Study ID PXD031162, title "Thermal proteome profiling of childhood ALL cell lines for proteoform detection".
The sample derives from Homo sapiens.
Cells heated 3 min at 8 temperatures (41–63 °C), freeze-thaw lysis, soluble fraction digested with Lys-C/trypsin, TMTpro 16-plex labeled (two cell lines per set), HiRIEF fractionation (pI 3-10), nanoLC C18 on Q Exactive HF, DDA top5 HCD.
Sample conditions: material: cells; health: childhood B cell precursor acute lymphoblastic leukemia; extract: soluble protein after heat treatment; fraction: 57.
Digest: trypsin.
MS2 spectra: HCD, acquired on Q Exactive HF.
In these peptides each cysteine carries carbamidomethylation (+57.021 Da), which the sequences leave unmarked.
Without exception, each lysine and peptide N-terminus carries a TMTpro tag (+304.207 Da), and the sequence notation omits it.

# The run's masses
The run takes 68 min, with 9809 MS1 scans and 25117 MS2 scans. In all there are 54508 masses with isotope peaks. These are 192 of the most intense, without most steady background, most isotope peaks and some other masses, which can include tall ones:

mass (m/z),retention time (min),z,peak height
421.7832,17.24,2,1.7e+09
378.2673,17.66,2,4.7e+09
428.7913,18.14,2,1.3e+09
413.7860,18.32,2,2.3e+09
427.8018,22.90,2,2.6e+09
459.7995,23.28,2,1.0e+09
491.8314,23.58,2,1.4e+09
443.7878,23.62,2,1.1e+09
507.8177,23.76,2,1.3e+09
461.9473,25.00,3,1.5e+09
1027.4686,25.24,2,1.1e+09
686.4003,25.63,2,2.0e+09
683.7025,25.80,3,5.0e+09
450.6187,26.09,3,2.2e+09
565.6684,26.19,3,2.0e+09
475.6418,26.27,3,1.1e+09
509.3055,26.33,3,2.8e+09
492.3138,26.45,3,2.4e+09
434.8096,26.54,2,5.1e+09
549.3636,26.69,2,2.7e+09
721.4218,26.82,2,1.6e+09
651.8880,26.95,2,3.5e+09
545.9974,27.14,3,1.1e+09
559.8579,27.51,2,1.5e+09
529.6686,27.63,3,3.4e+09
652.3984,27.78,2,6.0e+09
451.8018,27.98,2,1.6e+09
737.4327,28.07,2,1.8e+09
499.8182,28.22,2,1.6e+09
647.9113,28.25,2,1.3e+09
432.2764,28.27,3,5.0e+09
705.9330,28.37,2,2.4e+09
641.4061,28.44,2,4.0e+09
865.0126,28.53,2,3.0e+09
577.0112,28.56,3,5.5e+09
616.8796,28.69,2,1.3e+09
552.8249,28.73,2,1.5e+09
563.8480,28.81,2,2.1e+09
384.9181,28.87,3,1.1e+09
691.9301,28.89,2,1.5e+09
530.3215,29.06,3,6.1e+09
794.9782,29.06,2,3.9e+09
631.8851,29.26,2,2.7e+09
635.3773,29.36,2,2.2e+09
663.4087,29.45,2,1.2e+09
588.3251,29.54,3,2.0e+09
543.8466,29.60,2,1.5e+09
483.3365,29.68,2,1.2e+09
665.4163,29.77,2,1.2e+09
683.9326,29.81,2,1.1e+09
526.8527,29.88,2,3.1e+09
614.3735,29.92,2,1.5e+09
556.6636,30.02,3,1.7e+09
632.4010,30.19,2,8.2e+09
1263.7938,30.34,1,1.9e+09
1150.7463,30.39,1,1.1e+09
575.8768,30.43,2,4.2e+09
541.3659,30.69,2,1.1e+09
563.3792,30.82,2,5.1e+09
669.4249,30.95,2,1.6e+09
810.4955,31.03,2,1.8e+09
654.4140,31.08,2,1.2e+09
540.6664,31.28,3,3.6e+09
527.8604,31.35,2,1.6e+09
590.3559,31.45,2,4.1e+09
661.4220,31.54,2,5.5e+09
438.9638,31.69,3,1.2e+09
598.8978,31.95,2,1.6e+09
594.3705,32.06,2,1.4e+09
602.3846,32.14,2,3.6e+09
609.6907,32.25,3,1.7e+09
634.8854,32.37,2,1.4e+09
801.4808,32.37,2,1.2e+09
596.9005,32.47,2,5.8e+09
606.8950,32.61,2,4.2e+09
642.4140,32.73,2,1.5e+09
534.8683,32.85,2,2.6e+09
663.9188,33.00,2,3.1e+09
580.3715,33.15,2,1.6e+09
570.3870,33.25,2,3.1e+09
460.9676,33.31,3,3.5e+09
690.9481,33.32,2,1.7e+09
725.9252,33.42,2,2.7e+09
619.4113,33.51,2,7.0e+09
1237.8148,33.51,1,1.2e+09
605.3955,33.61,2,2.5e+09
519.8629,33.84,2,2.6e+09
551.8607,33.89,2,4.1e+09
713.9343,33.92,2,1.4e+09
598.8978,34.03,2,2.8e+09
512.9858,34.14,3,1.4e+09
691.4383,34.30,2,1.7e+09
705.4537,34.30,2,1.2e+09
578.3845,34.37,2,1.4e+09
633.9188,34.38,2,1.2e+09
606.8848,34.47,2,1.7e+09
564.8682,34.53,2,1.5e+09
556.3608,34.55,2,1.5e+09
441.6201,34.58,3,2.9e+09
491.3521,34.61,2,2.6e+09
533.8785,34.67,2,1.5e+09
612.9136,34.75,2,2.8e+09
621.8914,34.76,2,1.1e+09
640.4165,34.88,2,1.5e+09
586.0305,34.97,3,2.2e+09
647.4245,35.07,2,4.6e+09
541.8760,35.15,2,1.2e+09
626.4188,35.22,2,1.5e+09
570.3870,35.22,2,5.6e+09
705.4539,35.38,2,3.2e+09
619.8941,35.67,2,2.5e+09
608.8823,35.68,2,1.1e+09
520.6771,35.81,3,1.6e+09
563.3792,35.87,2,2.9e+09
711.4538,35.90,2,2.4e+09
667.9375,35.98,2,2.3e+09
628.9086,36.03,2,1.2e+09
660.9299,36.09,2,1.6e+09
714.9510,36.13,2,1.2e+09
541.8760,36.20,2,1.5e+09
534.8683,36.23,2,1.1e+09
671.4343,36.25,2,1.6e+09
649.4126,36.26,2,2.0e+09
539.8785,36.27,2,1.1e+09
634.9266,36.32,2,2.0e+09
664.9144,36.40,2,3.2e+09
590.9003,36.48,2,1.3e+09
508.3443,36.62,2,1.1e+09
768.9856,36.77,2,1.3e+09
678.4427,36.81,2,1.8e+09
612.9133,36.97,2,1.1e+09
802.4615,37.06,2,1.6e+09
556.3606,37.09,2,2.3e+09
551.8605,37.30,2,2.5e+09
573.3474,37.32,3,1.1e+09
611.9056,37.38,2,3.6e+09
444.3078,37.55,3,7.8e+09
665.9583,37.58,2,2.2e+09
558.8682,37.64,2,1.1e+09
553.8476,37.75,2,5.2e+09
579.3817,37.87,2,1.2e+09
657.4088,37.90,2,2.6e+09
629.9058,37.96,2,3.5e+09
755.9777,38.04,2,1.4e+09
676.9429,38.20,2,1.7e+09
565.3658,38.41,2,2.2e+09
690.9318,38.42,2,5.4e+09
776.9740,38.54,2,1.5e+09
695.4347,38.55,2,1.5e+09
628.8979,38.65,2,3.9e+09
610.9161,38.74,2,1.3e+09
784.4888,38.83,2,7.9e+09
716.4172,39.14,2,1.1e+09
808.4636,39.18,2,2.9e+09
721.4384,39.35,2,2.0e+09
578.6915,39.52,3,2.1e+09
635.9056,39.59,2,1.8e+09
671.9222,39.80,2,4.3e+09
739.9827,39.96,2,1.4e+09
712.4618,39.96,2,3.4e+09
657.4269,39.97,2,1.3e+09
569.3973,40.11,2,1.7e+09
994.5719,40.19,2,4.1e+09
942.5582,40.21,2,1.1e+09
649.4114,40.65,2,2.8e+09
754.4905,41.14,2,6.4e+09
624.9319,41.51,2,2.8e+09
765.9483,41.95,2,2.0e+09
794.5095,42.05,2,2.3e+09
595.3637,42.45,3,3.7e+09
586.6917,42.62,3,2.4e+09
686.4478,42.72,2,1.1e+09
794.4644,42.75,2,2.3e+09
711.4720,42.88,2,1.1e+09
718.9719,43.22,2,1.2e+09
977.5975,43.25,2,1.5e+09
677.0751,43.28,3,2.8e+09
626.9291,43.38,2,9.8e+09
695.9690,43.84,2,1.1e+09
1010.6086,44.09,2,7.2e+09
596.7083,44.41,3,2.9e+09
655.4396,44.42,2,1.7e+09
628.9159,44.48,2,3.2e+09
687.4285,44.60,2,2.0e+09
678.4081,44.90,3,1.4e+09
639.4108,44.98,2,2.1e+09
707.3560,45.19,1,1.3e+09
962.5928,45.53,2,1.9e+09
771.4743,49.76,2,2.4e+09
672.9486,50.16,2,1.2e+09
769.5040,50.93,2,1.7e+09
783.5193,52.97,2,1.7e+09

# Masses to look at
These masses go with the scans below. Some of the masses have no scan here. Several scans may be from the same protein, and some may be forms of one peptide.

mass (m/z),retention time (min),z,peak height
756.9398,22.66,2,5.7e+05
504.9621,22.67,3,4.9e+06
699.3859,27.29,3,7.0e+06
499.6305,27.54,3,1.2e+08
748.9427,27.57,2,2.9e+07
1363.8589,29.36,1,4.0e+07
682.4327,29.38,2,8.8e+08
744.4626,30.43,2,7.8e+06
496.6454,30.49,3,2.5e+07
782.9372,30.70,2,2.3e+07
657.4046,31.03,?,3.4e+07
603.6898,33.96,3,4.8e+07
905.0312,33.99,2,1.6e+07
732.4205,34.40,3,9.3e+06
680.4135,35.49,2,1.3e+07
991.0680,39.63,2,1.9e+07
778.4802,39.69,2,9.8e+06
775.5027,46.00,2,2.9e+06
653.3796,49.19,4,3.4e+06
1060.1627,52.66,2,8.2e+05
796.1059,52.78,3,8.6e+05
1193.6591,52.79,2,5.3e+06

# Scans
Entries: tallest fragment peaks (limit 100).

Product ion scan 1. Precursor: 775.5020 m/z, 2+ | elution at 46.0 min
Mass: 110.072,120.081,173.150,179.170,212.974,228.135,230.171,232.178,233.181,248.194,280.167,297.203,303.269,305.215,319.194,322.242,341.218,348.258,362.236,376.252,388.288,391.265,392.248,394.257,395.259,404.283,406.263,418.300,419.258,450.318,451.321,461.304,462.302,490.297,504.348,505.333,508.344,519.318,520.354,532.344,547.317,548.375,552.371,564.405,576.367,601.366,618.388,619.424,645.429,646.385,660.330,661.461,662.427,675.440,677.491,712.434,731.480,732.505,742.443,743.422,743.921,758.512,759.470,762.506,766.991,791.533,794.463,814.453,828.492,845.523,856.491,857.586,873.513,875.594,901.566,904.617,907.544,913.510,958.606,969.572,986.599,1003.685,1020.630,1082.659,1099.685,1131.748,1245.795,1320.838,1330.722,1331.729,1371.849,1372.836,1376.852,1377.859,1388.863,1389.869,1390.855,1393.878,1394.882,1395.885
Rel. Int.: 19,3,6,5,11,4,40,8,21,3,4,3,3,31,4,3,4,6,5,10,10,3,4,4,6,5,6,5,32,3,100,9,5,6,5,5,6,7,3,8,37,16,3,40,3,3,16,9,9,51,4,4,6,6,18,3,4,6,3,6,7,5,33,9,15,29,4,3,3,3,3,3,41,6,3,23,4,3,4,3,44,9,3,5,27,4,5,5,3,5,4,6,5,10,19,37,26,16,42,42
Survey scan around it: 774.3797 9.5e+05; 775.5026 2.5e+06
First choice: NQVLNLIK
P(correct): 99%
Assigned peaks: y1 = 451.321, y2 = 564.405, y3 = 677.491, y4 = 791.533, y5 = 904.617, y6 = 1003.685, y7 = 1131.748, b1 = 419.258, b2 = 547.317, b3 = 646.385, b4 = 759.470, b5 = 873.513, b6 = 986.599, b7 = 1099.685, b4-NH3 = 742.443, b5-NH3 = 856.491, b6-NH3 = 969.572, b7-NH3 = 1082.659, a1 = 391.265, a2 = 519.318, a3 = 618.388, a4 = 731.480, a5 = 845.523, a6 = 958.606, precursor-NH3²⁺ = 766.991, int QV = 228.135, int QVL = 341.218, whole tag = 305.215

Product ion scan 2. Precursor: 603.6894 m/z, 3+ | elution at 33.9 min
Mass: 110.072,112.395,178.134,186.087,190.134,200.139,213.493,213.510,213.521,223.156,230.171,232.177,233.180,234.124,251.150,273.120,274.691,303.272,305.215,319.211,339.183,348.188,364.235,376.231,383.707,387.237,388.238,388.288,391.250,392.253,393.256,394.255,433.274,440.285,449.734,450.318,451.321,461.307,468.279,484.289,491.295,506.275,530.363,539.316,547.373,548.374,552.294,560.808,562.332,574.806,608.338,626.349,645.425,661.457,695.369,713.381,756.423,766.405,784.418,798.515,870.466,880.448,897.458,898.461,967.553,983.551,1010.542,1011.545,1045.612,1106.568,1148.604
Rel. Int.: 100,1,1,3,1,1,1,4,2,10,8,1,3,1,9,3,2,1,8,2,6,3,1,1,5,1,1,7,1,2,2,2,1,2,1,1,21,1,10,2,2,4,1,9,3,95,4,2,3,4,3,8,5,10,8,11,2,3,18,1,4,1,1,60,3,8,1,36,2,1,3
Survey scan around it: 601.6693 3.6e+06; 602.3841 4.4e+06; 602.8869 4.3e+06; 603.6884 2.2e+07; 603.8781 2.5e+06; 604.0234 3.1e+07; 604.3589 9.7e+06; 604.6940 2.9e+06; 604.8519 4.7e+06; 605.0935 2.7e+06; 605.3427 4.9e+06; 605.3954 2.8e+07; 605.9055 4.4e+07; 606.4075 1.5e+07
First choice: YASSANLHLPK
P(correct): 99%
Assigned peaks: y1 = 451.321, y2 = 548.374, y2²⁺ = 274.691, y3 = 661.457, y4 = 798.515, b1 = 468.279, b2 = 539.316, b3 = 626.349, b4 = 713.381, b5 = 784.418, b6 = 898.461, b7 = 1011.545, b8 = 1148.604, b8²⁺ = 574.806, y2-H2O = 530.363, y4-NH3²⁺ = 391.250, b3-H2O = 608.338, b4-H2O = 695.369, b5-H2O = 766.405, b6-H2O = 880.448, a1 = 440.285, a5 = 756.423, a6 = 870.466, a7 = 983.551, int AN = 186.087, int LH-CO = 223.156, int LH = 251.150, int SAN = 273.120, int LHL = 364.235, imm. H = 110.072, whole tag = 305.215

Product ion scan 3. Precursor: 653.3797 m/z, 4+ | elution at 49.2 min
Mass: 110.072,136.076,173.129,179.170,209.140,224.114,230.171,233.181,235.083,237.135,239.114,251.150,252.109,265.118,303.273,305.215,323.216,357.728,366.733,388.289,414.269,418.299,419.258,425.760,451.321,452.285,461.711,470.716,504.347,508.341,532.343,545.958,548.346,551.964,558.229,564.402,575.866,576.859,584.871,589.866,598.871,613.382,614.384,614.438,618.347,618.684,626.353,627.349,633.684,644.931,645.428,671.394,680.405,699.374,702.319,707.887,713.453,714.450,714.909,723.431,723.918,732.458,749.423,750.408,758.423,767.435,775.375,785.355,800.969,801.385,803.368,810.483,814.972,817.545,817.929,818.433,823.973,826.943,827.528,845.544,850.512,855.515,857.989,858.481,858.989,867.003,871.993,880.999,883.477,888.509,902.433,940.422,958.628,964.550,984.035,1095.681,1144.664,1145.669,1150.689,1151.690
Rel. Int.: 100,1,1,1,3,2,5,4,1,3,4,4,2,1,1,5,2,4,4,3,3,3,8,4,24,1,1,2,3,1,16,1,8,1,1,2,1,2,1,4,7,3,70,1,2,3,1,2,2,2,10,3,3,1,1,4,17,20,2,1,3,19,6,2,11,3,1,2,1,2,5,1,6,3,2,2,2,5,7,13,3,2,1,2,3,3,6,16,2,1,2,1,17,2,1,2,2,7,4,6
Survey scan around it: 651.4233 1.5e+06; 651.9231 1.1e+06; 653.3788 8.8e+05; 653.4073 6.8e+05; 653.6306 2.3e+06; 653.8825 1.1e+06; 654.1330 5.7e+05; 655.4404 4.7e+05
First choice: NILSILHTYSSLNHVYK
P(correct): 99%
Assigned peaks: y1 = 451.321, y2 = 614.384, y3 = 713.453, y4 = 850.512, y4²⁺ = 425.760, y5 = 964.550, y8²⁺ = 626.353, y9²⁺ = 707.887, y11²⁺ = 826.943, y12²⁺ = 883.477, b1 = 419.258, b2 = 532.343, b3 = 645.428, b4 = 732.458, b5 = 845.544, b6 = 958.628, b7 = 1095.681, b7²⁺ = 548.346, b8²⁺ = 598.871, b9²⁺ = 680.405, b10²⁺ = 723.918, b11²⁺ = 767.435, b12²⁺ = 823.973, b13²⁺ = 880.999, y9-NH3²⁺ = 699.374, y11-H2O²⁺ = 817.929, y11-NH3²⁺ = 818.433, b4-H2O = 714.450, b5-H2O = 827.528, b8-H2O²⁺ = 589.866, b9-H2O²⁺ = 671.394, b10-H2O²⁺ = 714.909, b12-H2O²⁺ = 814.972, b13-H2O²⁺ = 871.993, a2 = 504.347, a5 = 817.545, int HV-CO = 209.140, int NH-CO = 224.114, int HV = 237.135, int HT = 239.114, int LH = 251.150, int NH = 252.109, int TY = 265.118, imm. H = 110.072, imm. Y = 136.076, whole tag = 305.215

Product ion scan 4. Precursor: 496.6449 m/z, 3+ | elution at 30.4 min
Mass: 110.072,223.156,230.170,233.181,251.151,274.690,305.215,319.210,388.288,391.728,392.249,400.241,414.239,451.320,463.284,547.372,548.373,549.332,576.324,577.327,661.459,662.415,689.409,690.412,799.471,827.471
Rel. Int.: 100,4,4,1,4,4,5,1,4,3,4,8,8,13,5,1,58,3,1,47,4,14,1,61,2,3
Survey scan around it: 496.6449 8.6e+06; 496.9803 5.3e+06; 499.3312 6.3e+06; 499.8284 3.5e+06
Relative to scan 2, the neutral mass is about 321.13 Da lighter. Shared peaks include that scan's y1, y2, y2²⁺ and y3. Shifted by that mass: scan 2's b4 to 392.249 (b1 here), b5 to 463.284 (b2 here), b6 to 577.327 (b3 here), b7 to 690.412 (b4 here), b8 to 827.471 (b5 here).
First choice: SANLHLPK
P(correct): 99%
Assigned peaks: y1 = 451.320, y2 = 548.373, y2²⁺ = 274.690, y3 = 661.459, b1 = 392.249, b2 = 463.284, b3 = 577.327, b4 = 690.412, b5 = 827.471, b5²⁺ = 414.239, a3 = 549.332, a4 = 662.415, a5 = 799.471, int LH-CO = 223.156, int LH = 251.151, imm. H = 110.072, whole tag = 305.215

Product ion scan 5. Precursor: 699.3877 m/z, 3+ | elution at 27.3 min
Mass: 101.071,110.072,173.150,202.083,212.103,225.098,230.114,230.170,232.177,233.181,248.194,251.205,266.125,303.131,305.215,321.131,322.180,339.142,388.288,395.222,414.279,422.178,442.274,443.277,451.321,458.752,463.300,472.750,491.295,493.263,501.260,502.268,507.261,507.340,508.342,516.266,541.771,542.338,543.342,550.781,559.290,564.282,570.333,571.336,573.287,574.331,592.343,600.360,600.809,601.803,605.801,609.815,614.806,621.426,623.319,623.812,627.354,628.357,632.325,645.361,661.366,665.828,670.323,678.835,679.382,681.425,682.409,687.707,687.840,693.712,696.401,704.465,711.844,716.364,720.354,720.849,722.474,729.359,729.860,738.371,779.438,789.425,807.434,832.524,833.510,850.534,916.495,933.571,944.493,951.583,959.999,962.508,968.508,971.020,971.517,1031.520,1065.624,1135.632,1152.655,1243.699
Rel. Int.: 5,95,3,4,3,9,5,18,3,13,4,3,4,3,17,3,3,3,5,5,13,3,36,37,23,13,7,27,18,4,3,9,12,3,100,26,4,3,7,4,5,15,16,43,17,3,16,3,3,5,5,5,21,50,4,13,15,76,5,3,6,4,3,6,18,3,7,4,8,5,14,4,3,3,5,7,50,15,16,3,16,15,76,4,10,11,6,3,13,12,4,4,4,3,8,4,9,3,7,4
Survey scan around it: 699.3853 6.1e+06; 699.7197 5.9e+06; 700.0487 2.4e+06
First choice: WTSQHSNTQTLGK
P(correct): 99%
Assigned peaks: y1 = 451.321, y2 = 508.342, y3 = 621.426, y4 = 722.474, y5 = 850.534, y6 = 951.583, y7 = 1065.624, y8 = 1152.655, y9²⁺ = 645.361, b1 = 491.295, b2 = 592.343, b4 = 807.434, b5 = 944.493, b5²⁺ = 472.750, b6 = 1031.520, b6²⁺ = 516.266, b7²⁺ = 573.287, b8²⁺ = 623.812, b9²⁺ = 687.840, b10²⁺ = 738.371, y4-H2O = 704.465, y5-H2O = 832.524, y5-NH3 = 833.510, y6-H2O = 933.571, y8-NH3 = 1135.632, b2-H2O = 574.331, b3-H2O = 661.366, b4-H2O = 789.425, b6-H2O²⁺ = 507.261, b7-H2O²⁺ = 564.282, b8-H2O²⁺ = 614.806, b9-H2O²⁺ = 678.835, b10-H2O²⁺ = 729.359, a1 = 463.300, a4 = 779.438, a5 = 916.495, precursor-NH3³⁺ = 693.712, int SN = 202.083, int TQ-H2O = 212.103, int HS = 225.098, int TQ = 230.114, int QH = 266.125, int SNT = 303.131, int HSN-H2O = 321.131, int HSN = 339.142, imm. Q = 101.071, imm. H = 110.072, whole tag = 305.215, b10-H2O²⁺ iso1 = 729.860

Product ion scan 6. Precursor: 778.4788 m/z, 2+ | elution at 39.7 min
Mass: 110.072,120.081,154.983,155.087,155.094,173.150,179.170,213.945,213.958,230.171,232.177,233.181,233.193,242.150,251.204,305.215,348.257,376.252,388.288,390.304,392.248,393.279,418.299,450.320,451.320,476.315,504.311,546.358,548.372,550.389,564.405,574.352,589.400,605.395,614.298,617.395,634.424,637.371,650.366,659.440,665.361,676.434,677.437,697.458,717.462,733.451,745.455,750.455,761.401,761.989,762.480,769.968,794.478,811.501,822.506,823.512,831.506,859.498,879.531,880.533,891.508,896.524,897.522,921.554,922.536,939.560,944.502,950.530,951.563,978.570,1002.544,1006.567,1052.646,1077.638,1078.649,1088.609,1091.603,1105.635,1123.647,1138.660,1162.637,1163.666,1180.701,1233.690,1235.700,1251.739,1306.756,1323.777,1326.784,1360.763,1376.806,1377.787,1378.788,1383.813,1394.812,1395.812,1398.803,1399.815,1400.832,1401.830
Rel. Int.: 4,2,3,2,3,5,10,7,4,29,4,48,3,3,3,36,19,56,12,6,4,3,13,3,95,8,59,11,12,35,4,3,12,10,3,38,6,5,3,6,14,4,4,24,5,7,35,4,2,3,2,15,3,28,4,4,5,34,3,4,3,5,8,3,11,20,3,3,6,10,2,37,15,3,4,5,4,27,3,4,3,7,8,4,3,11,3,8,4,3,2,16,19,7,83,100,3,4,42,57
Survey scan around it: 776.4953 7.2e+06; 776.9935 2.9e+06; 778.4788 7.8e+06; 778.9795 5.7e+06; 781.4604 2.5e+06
First choice: AQLQNFVK
P(correct): 99%
Assigned peaks: y1 = 451.320, y2 = 550.389, y3 = 697.458, y4 = 811.501, y5 = 939.560, y6 = 1052.646, y7 = 1180.701, b1 = 376.252, b2 = 504.311, b3 = 617.395, b4 = 745.455, b5 = 859.498, b6 = 1006.567, b7 = 1105.635, y4-NH3 = 794.478, y5-NH3 = 922.536, b7-NH3 = 1088.609, a1 = 348.257, a2 = 476.315, a3 = 589.400, a4 = 717.462, a5 = 831.506, a6 = 978.570, a7 = 1077.638, precursor-NH3²⁺ = 769.968, int QL = 242.150, imm. F = 120.081, whole tag = 305.215, a7 iso1 = 1078.649

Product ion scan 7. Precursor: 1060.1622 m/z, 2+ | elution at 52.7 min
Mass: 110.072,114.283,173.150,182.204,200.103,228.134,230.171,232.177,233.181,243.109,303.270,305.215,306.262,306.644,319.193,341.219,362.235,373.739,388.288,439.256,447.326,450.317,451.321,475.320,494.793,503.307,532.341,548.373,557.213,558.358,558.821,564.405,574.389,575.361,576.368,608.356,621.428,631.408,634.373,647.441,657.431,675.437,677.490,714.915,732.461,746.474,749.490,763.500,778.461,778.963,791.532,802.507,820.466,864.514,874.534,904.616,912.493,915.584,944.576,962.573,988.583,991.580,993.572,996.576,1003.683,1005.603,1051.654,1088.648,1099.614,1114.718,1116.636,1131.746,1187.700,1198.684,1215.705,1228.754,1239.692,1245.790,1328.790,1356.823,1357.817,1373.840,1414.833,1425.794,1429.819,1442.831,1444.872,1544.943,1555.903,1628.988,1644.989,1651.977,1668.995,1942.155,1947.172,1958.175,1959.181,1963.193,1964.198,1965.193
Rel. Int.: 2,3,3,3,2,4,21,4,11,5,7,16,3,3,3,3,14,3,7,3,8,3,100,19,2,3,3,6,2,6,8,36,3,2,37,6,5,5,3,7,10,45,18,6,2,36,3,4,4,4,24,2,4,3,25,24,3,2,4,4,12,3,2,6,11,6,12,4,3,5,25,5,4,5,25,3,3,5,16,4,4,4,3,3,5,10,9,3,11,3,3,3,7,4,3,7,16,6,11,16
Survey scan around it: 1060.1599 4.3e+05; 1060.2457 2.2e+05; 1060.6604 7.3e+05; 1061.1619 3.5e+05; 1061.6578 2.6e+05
Relative to scan 1, this peptide measures about 569.32 Da heavier. Recurring here: scan 1's y1, y2, y3, y4, y5, y6 and y7. Moved by the same mass: that scan's b1 to 988.583 (b7 here), b2 to 1116.636 (b8 here), b3 to 1215.705 (b9 here), b4 to 1328.790 (b10 here), b5 to 1442.831 (b11 here).
First choice: GLTVAQNQVLNLIK
P(correct): 99%
Assigned peaks: y1 = 451.321, y2 = 564.405, y3 = 677.490, y4 = 791.532, y5 = 904.616, y6 = 1003.683, y7 = 1131.746, y8 = 1245.790, y9 = 1373.840, y10 = 1444.872, y12 = 1644.989, b1 = 362.235, b2 = 475.320, b3 = 576.368, b4 = 675.437, b5 = 746.474, b6 = 874.534, b7 = 988.583, b8 = 1116.636, b9 = 1215.705, b10 = 1328.790, b11 = 1442.831, b12 = 1555.903, b13 = 1668.995, y7-NH3 = 1114.718, y8-NH3 = 1228.754, y9-NH3 = 1356.823, b3-H2O = 558.358, b4-H2O = 657.431, b8-NH3 = 1099.614, b9-NH3 = 1198.684, b11-NH3 = 1425.794, b13-NH3 = 1651.977, a2 = 447.326, a3 = 548.373, a4 = 647.441, a11 = 1414.833, precursor-NH3²⁺ = 1051.654, int AQ = 200.103, int QV = 228.134, int QN = 243.109, int QVL = 341.219, whole tag = 305.215, y9-NH3 iso1 = 1357.817

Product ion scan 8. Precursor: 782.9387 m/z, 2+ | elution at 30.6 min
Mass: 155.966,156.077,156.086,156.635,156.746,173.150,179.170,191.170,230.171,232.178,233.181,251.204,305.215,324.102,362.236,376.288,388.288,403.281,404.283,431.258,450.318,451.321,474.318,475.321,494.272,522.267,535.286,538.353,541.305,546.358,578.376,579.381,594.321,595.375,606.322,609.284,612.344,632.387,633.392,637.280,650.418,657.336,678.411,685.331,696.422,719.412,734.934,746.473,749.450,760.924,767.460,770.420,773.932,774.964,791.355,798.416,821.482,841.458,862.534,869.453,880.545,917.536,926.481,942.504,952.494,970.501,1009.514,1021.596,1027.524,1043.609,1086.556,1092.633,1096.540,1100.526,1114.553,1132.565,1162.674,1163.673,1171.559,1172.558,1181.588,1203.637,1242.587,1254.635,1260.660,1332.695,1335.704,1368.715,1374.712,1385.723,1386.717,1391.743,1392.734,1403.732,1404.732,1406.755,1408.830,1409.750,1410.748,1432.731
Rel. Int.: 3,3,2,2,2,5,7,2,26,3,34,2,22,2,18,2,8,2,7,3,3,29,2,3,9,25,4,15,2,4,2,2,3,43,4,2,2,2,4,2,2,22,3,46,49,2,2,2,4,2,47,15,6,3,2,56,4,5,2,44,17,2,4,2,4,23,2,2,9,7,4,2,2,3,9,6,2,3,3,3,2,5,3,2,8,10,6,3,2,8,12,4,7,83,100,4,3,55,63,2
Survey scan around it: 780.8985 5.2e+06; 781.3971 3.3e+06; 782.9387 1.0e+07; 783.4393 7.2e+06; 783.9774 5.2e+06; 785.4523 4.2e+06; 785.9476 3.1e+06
First choice: GCYLATGSK
P(correct): 99%
Assigned peaks: y1 = 451.321, y2 = 538.353, y3 = 595.375, y4 = 696.422, y5 = 767.460, y6 = 880.545, y7 = 1043.609, y8 = 1203.637, b1 = 362.236, b2 = 522.267, b3 = 685.331, b4 = 798.416, b5 = 869.453, b6 = 970.501, b7 = 1027.524, b8 = 1114.553, y4-H2O = 678.411, y5-H2O = 749.450, y6-H2O = 862.534, b6-H2O = 952.494, b7-H2O = 1009.514, b8-H2O = 1096.540, a2 = 494.272, a3 = 657.336, a4 = 770.420, a5 = 841.458, a6 = 942.504, a8 = 1086.556, precursor-H2O²⁺ = 773.932, int CY = 324.102, whole tag = 305.215

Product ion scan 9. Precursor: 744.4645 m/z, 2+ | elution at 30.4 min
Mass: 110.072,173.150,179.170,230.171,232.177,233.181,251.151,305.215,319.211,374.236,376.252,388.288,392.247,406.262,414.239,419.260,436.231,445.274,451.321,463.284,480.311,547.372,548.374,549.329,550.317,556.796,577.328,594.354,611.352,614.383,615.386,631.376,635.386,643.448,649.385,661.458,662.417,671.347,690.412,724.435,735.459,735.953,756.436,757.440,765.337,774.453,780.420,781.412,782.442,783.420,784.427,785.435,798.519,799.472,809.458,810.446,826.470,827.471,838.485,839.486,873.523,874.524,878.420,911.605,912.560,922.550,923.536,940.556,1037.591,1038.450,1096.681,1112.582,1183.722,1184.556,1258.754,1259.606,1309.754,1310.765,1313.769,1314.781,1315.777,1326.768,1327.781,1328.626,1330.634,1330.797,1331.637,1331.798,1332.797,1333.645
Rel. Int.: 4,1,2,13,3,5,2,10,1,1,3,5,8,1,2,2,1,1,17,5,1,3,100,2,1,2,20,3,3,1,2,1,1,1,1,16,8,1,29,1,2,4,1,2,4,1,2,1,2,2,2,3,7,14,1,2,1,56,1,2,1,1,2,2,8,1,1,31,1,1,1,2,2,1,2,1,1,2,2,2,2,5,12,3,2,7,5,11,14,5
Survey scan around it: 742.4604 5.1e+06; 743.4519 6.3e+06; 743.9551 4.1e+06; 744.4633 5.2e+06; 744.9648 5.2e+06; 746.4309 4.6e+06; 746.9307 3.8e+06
Same neutral mass as scan 4, at another charge and at about the same time. Shared peaks include that scan's b2, b3, b4, b5, b5²⁺, y1, y2 and y3.
First choice: SANLHLPK
P(correct): 99%
Assigned peaks: y1 = 451.321, y2 = 548.374, y3 = 661.458, y4 = 798.519, y5 = 911.605, y7 = 1096.681, b1 = 392.247, b2 = 463.284, b3 = 577.328, b4 = 690.412, b5 = 827.471, b5²⁺ = 414.239, b6 = 940.556, y3-H2O = 643.448, b2-H2O = 445.274, b5-H2O = 809.458, b5-NH3 = 810.446, b6-H2O = 922.550, b6-NH3 = 923.536, a3 = 549.329, a4 = 662.417, a5 = 799.472, a6 = 912.560, precursor-H2O²⁺ = 735.459, precursor-NH3²⁺ = 735.953, int LH = 251.151, int ANLH = 436.231, imm. H = 110.072, whole tag = 305.215

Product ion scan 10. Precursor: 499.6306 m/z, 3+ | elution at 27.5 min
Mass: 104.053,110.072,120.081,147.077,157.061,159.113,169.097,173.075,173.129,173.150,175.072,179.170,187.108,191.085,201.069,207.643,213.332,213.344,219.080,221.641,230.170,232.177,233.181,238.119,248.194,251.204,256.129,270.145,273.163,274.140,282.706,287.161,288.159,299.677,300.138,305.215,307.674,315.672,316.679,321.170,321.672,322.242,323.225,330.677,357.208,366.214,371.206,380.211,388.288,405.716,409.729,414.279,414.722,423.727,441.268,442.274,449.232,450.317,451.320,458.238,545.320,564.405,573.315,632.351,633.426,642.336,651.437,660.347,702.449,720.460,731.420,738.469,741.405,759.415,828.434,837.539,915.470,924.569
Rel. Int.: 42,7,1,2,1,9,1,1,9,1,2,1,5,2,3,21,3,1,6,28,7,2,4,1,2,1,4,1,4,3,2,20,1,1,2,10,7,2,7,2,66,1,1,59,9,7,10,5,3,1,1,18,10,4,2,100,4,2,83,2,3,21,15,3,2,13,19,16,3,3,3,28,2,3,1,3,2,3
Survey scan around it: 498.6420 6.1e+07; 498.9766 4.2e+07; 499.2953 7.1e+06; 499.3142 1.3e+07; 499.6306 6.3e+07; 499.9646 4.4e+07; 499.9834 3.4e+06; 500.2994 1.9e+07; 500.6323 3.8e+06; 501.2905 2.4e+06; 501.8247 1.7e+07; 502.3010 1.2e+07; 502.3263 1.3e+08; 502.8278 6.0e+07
First choice: HMSVSSIK
P(correct): 99%
Assigned peaks: y1 = 451.320, y2 = 564.405, y2²⁺ = 282.706, y3 = 651.437, y4 = 738.469, y5 = 837.539, y6 = 924.569, b1 = 442.274, b1²⁺ = 221.641, b2 = 573.315, b2²⁺ = 287.161, b3 = 660.347, b3²⁺ = 330.677, b4 = 759.415, b4²⁺ = 380.211, b5²⁺ = 423.727, y3-H2O = 633.426, y4-H2O = 720.460, b3-H2O = 642.336, b3-H2O²⁺ = 321.672, b4-H2O = 741.405, b4-H2O²⁺ = 371.206, b5-H2O = 828.434, b5-H2O²⁺ = 414.722, b6-H2O = 915.470, b6-H2O²⁺ = 458.238, a1 = 414.279, a2 = 545.320, a3 = 632.351, a4 = 731.420, int SS-CO = 147.077, int SS-H2O = 157.061, int SV-CO = 159.113, int SV-H2O = 169.097, int SS = 175.072, int SV = 187.108, int MS-CO = 191.085, int MS-H2O = 201.069, int MS = 219.080, int SVS-H2O = 256.129, int SVS = 274.140, imm. M = 104.053, imm. H = 110.072, whole tag = 305.215

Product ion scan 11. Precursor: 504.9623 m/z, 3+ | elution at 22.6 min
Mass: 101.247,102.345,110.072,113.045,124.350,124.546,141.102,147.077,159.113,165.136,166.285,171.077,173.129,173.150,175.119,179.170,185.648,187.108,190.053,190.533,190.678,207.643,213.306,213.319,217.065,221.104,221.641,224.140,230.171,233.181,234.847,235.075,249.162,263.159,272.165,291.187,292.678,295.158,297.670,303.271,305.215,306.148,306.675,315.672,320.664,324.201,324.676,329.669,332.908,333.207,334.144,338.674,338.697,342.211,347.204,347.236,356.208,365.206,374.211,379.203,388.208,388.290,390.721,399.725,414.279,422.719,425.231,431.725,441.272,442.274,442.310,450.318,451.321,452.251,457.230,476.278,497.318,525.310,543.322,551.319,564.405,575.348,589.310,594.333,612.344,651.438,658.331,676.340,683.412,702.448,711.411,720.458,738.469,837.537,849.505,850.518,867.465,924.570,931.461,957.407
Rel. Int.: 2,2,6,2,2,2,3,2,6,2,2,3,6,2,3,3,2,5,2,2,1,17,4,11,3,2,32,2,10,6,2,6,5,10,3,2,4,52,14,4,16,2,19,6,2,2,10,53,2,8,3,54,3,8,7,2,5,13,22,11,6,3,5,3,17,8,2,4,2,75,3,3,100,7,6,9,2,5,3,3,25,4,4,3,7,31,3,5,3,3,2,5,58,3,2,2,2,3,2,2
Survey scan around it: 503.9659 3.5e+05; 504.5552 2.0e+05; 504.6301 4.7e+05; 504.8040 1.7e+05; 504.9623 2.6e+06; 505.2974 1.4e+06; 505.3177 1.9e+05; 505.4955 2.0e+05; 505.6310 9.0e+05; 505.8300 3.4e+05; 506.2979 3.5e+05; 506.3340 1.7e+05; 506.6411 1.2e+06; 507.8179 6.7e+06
Against scan 10, this peptide measures about 16.00 Da heavier. Shared peaks include scan 10's b1, b1²⁺, y1, y2, y3, y4, y5 and y6. Shifted by that mass, divided by the ion's charge: that scan's b2 to 589.310, b2²⁺ to 295.158, b3 to 676.340, b3²⁺ to 338.674, b4²⁺ to 388.208.
First choice: HM(ox)SVSSIK
P(correct): 99%
Assigned peaks: y1 = 451.321, y2 = 564.405, y3 = 651.438, y4 = 738.469, y5 = 837.537, y6 = 924.570, b1 = 442.274, b1²⁺ = 221.641, b2 = 589.310, b2²⁺ = 295.158, b3 = 676.340, b3²⁺ = 338.674, b4²⁺ = 388.208, b5²⁺ = 431.725, y4-H2O = 720.458, b2-CH4SO = 525.310, b3-CH4SO = 612.344, b3-H2O = 658.331, b3-H2O²⁺ = 329.669, b4-CH4SO = 711.411, b4-H2O²⁺ = 379.203, b5-H2O²⁺ = 422.719, b6-H2O = 931.461, a1 = 414.279, int SV-CO = 159.113, int SV = 187.108, int M(ox)S-H2O = 217.065, int M(ox)S = 235.075, int M(ox)SV = 334.144, imm. H = 110.072, whole tag = 305.215

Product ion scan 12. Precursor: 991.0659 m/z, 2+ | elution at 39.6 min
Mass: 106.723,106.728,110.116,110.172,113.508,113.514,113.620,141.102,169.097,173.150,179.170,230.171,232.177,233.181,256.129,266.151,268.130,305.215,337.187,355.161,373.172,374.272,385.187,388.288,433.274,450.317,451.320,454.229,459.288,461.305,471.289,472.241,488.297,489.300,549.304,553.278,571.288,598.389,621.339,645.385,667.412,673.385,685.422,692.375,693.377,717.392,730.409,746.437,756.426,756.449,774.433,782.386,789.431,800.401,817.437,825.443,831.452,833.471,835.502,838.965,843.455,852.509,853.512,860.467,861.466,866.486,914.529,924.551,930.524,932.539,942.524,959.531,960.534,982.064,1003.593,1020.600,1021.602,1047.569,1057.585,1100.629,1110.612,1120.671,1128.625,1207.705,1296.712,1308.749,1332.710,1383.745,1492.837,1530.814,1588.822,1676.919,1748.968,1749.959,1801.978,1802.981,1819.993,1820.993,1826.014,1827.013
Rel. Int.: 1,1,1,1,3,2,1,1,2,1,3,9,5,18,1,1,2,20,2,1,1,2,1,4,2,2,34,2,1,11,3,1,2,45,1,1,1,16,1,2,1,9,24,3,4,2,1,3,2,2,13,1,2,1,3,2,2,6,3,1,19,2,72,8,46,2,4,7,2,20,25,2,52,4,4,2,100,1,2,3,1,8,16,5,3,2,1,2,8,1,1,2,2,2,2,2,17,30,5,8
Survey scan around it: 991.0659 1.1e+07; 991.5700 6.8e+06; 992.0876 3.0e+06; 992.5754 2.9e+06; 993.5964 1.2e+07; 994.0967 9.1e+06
First choice: PSPSTSVPAPASFK
P(correct): 99%
Assigned peaks: y1 = 451.320, y2 = 598.389, y3 = 685.422, y5 = 853.512, y6 = 924.551, y7 = 1021.602, y8 = 1120.671, y9 = 1207.705, y10 = 1308.749, y12 = 1492.837, b2 = 489.300, b4 = 673.385, b5 = 774.433, b6 = 861.466, b7 = 960.534, b8 = 1057.585, b9 = 1128.625, b11 = 1296.712, b12 = 1383.745, b13 = 1530.814, y3-H2O = 667.412, y5-H2O = 835.502, y7-H2O = 1003.593, b2-H2O = 471.289, b5-H2O = 756.426, b6-H2O = 843.455, b7-H2O = 942.524, b9-H2O = 1110.612, a1 = 374.272, a2 = 461.305, a5 = 746.437, a6 = 833.471, a7 = 932.539, a9 = 1100.629, precursor-H2O²⁺ = 982.064, int PA-CO = 141.102, int PA = 169.097, int PAS = 256.129, int PAP = 266.151, int PAPA = 337.187, int SPST = 373.172, int PSTSV = 472.241, int PAPASF = 571.288, whole tag = 305.215

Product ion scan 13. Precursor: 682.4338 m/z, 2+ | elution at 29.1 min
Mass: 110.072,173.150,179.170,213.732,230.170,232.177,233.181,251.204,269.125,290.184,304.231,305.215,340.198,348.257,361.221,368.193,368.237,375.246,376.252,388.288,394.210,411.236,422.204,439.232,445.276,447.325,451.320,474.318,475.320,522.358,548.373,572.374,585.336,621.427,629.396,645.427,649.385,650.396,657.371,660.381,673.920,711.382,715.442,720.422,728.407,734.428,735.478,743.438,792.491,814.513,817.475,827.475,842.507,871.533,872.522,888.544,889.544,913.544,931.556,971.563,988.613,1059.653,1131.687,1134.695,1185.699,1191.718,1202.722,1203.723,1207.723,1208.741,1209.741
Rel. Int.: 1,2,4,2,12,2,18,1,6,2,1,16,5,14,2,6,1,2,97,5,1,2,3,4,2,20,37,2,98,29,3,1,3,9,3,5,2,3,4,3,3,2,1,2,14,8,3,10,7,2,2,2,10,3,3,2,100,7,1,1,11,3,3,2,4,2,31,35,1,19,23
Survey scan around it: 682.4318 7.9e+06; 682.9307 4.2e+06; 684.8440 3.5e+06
First choice: AVPGNVAK
P(correct): 99%
Assigned peaks: y1 = 451.320, y2 = 522.358, y3 = 621.427, y4²⁺ = 368.237, y5 = 792.491, y6 = 889.544, y6²⁺ = 445.276, y7 = 988.613, b1 = 376.252, b2 = 475.320, b3 = 572.374, b4 = 629.396, b5 = 743.438, b6 = 842.507, b7 = 913.544, y6-NH3 = 872.522, a1 = 348.257, a2 = 447.325, a5 = 715.442, a6 = 814.513, precursor-NH3²⁺ = 673.920, int PGN = 269.125, int VPGN = 368.193, int PGNVA = 439.232, whole tag = 305.215
Likely co-fragmented peptide: SGLSAPPK, 2+, precursor 682.92. Ions: y2 = 548.373, y3 = 645.427, b4 = 649.385, b5 = 720.422, b6 = 817.475

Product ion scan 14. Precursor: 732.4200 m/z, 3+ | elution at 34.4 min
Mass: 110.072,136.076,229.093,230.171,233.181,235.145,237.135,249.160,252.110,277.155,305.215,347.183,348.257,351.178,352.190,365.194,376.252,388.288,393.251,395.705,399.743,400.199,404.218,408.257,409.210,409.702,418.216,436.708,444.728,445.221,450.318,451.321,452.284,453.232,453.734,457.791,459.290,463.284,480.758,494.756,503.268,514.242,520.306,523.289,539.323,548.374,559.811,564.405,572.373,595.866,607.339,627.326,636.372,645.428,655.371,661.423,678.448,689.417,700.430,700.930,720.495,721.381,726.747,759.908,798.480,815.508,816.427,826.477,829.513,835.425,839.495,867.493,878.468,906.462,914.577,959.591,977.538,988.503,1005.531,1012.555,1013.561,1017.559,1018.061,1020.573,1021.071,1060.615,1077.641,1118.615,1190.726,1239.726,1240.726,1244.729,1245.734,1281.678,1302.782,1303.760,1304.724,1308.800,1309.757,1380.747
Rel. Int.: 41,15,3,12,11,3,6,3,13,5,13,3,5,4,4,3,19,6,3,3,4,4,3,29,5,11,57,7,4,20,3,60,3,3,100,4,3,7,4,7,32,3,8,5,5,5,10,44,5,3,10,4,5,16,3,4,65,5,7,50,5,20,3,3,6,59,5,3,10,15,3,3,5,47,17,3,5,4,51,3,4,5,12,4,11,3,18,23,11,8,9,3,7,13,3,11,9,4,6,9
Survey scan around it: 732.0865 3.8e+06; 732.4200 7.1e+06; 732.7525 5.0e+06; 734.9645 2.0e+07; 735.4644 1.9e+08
First choice: ASGSNNAVIYVHNLK
P(correct): 99%
Assigned peaks: y1 = 451.321, y2 = 564.405, y3 = 678.448, y4 = 815.508, y4²⁺ = 408.257, y5 = 914.577, y5²⁺ = 457.791, y6 = 1077.641, y6²⁺ = 539.323, y7 = 1190.726, y7²⁺ = 595.866, b1 = 376.252, b2 = 463.284, b3 = 520.306, b4 = 607.339, b5 = 721.381, b6 = 835.425, b7 = 906.462, b8 = 1005.531, b9 = 1118.615, b10 = 1281.678, b11 = 1380.747, b13²⁺ = 816.427, y3-NH3 = 661.423, y4-NH3 = 798.480, y4-NH3²⁺ = 399.743, y6-NH3 = 1060.615, b8-NH3 = 988.503, a1 = 348.257, a7 = 878.468, a8 = 977.538, precursor-NH3³⁺ = 726.747, int NN = 229.093, int VH = 237.135, int IY-CO = 249.160, int HN = 252.110, int IY = 277.155, int VHN = 351.178, int HNL = 365.194, int YVH = 400.199, int YVHN = 514.242, imm. H = 110.072, imm. Y = 136.076, whole tag = 305.215

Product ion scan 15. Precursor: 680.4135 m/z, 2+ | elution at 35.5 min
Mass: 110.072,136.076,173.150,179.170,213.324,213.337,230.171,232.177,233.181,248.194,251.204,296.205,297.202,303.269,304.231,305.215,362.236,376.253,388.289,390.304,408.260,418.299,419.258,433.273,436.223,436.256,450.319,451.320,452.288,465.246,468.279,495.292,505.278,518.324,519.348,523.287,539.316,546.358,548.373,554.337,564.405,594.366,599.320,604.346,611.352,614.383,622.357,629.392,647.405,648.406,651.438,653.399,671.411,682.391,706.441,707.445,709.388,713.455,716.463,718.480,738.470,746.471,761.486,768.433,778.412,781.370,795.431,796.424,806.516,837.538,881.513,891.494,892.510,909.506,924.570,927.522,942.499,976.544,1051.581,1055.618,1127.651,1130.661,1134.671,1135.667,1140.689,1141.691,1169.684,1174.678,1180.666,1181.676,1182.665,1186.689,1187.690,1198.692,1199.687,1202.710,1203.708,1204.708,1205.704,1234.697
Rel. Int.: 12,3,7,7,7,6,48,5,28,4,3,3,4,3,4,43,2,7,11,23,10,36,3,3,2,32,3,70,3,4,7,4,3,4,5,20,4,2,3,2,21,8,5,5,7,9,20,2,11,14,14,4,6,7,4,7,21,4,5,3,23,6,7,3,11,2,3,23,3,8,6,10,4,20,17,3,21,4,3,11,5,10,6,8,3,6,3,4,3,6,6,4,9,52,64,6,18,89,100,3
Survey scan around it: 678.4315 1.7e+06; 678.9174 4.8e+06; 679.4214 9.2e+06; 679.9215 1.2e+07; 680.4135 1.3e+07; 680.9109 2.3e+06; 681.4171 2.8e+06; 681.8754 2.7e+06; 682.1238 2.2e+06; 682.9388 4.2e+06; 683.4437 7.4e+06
Compared with scan 10, the neutral mass is about 137.06 Da lighter. The peaks in common include that scan's y1, y2, y3, y4, y5 and y6. Shifted by that mass: scan 10's b2 to 436.256 (b1 here), b3 to 523.287 (b2 here), b4 to 622.357 (b3 here).
First choice: MSVSSIK
P(correct): 99%
Assigned peaks: y1 = 451.320, y2 = 564.405, y3 = 651.438, y4 = 738.470, y5 = 837.538, y6 = 924.570, b1 = 436.256, b2 = 523.287, b3 = 622.357, b4 = 709.388, b5 = 796.424, b6 = 909.506, b2-H2O = 505.278, b3-H2O = 604.346, b5-H2O = 778.412, b6-H2O = 891.494, a1 = 408.260, a2 = 495.292, a3 = 594.366, a6 = 881.513, precursor-H2O²⁺ = 671.411, whole tag = 305.215

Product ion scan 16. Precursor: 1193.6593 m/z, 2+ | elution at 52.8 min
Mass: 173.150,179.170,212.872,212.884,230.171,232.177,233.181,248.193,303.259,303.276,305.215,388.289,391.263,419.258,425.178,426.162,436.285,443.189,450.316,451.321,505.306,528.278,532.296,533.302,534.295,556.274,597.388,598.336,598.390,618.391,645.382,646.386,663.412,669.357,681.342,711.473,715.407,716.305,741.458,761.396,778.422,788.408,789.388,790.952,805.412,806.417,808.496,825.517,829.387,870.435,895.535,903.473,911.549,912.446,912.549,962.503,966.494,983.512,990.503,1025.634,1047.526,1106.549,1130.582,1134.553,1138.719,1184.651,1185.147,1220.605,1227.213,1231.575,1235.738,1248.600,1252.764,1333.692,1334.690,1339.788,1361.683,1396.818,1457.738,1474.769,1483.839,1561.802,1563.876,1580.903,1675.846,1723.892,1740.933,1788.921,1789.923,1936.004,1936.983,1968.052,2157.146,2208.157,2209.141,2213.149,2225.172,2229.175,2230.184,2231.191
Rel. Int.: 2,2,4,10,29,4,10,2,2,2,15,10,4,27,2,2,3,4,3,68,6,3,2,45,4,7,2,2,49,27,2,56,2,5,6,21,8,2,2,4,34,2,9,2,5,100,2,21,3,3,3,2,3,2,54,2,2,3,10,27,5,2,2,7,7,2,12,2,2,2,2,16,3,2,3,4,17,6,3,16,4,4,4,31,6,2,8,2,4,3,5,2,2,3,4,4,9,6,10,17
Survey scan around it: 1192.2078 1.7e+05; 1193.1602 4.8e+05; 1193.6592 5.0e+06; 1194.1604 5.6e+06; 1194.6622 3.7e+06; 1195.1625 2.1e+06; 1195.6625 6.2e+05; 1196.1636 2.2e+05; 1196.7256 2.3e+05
First choice: NNLCPSGSNIISNLFK
P(correct): 99%
Assigned peaks: y1 = 451.321, y2 = 598.390, y3 = 711.473, y4 = 825.517, y5 = 912.549, y6 = 1025.634, y7 = 1138.719, y8 = 1252.764, y9 = 1339.788, y10 = 1396.818, y11 = 1483.839, y12 = 1580.903, y12²⁺ = 790.952, y13 = 1740.933, y15 = 1968.052, b1 = 419.258, b2 = 533.302, b3 = 646.386, b4 = 806.417, b5 = 903.473, b6 = 990.503, b7 = 1047.526, b8 = 1134.553, b9 = 1248.600, b10 = 1361.683, b11 = 1474.769, b12 = 1561.802, b13 = 1675.846, b14 = 1788.921, b15 = 1936.004, y4-NH3 = 808.496, y8-NH3 = 1235.738, y12-NH3 = 1563.876, y13-NH3 = 1723.892, b4-H2O = 788.408, b4-NH3 = 789.388, b9-NH3 = 1231.575, b11-NH3 = 1457.738, a1 = 391.263, a2 = 505.306, a3 = 618.391, a4 = 778.422, a6 = 962.503, a9 = 1220.605, a10 = 1333.692, precursor-H2O²⁺ = 1184.651, precursor-NH3²⁺ = 1185.147, int PSGSN = 443.189, int PSGSNI = 556.274, whole tag = 305.215, a10 iso1 = 1334.690, b14 iso1 = 1789.923

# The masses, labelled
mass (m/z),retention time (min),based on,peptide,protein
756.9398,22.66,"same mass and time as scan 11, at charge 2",HM(ox)SVSSIK,RPA2
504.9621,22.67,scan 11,HM(ox)SVSSIK,RPA2
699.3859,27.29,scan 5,WTSQHSNTQTLGK,LARP1
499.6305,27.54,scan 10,HMSVSSIK,RPA2
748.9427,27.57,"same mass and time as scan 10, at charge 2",HMSVSSIK,RPA2
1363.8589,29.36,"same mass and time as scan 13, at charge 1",AVPGNVAK,RANBP2
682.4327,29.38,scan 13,AVPGNVAK,RANBP2
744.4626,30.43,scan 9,SANLHLPK,"SERPINA1 of Bos taurus, a contaminant"
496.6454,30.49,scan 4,SANLHLPK,"SERPINA1 of Bos taurus, a contaminant"
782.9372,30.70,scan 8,GCYLATGSK,GEMIN5
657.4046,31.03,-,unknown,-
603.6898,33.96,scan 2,YASSANLHLPK,"SERPINA1 of Bos taurus, a contaminant"
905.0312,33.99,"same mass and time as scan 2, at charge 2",YASSANLHLPK,"SERPINA1 of Bos taurus, a contaminant"
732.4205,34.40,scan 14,ASGSNNAVIYVHNLK,GEMIN5
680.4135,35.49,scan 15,MSVSSIK,RPA2
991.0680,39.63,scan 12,PSPSTSVPAPASFK,RANBP2
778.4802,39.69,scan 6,AQLQNFVK,ACAP2
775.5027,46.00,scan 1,NQVLNLIK,RPA2
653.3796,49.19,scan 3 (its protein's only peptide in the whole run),NILSILHTYSSLNHVYK,FASTKD2 (rests on one peptide)
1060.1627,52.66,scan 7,GLTVAQNQVLNLIK,RPA2
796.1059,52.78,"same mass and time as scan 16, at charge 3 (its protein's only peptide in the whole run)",NNLCPSGSNIISNLFK,CD81 (rests on one peptide)
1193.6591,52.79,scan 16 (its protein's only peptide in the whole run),NNLCPSGSNIISNLFK,CD81 (rests on one peptide)

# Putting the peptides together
- Scans 1, 7, 10, 11 and 15: 4 peptides of Replication protein A 32 kDa subunit (RPA2, P15927). These scans cover residues 204-217 and 236-243 of its 270 residues.
- Scans 2, 4 and 9: 2 peptides of Alpha-1-antiproteinase (SERPINA1, P34955, Bos taurus), a common contaminant. These scans cover residues 302-312 of its 416 residues.
- Scans 8 and 14: 2 peptides of Gem-associated protein 5 (GEMIN5, Q8TEQ6). These scans cover residues 239-247 and 601-615 of its 1508 residues.
- Scans 12 and 13: 2 peptides of E3 SUMO-protein ligase RanBP2 (RANBP2, P49792). These scans cover residues 543-550 and 1572-1585 of its 3224 residues.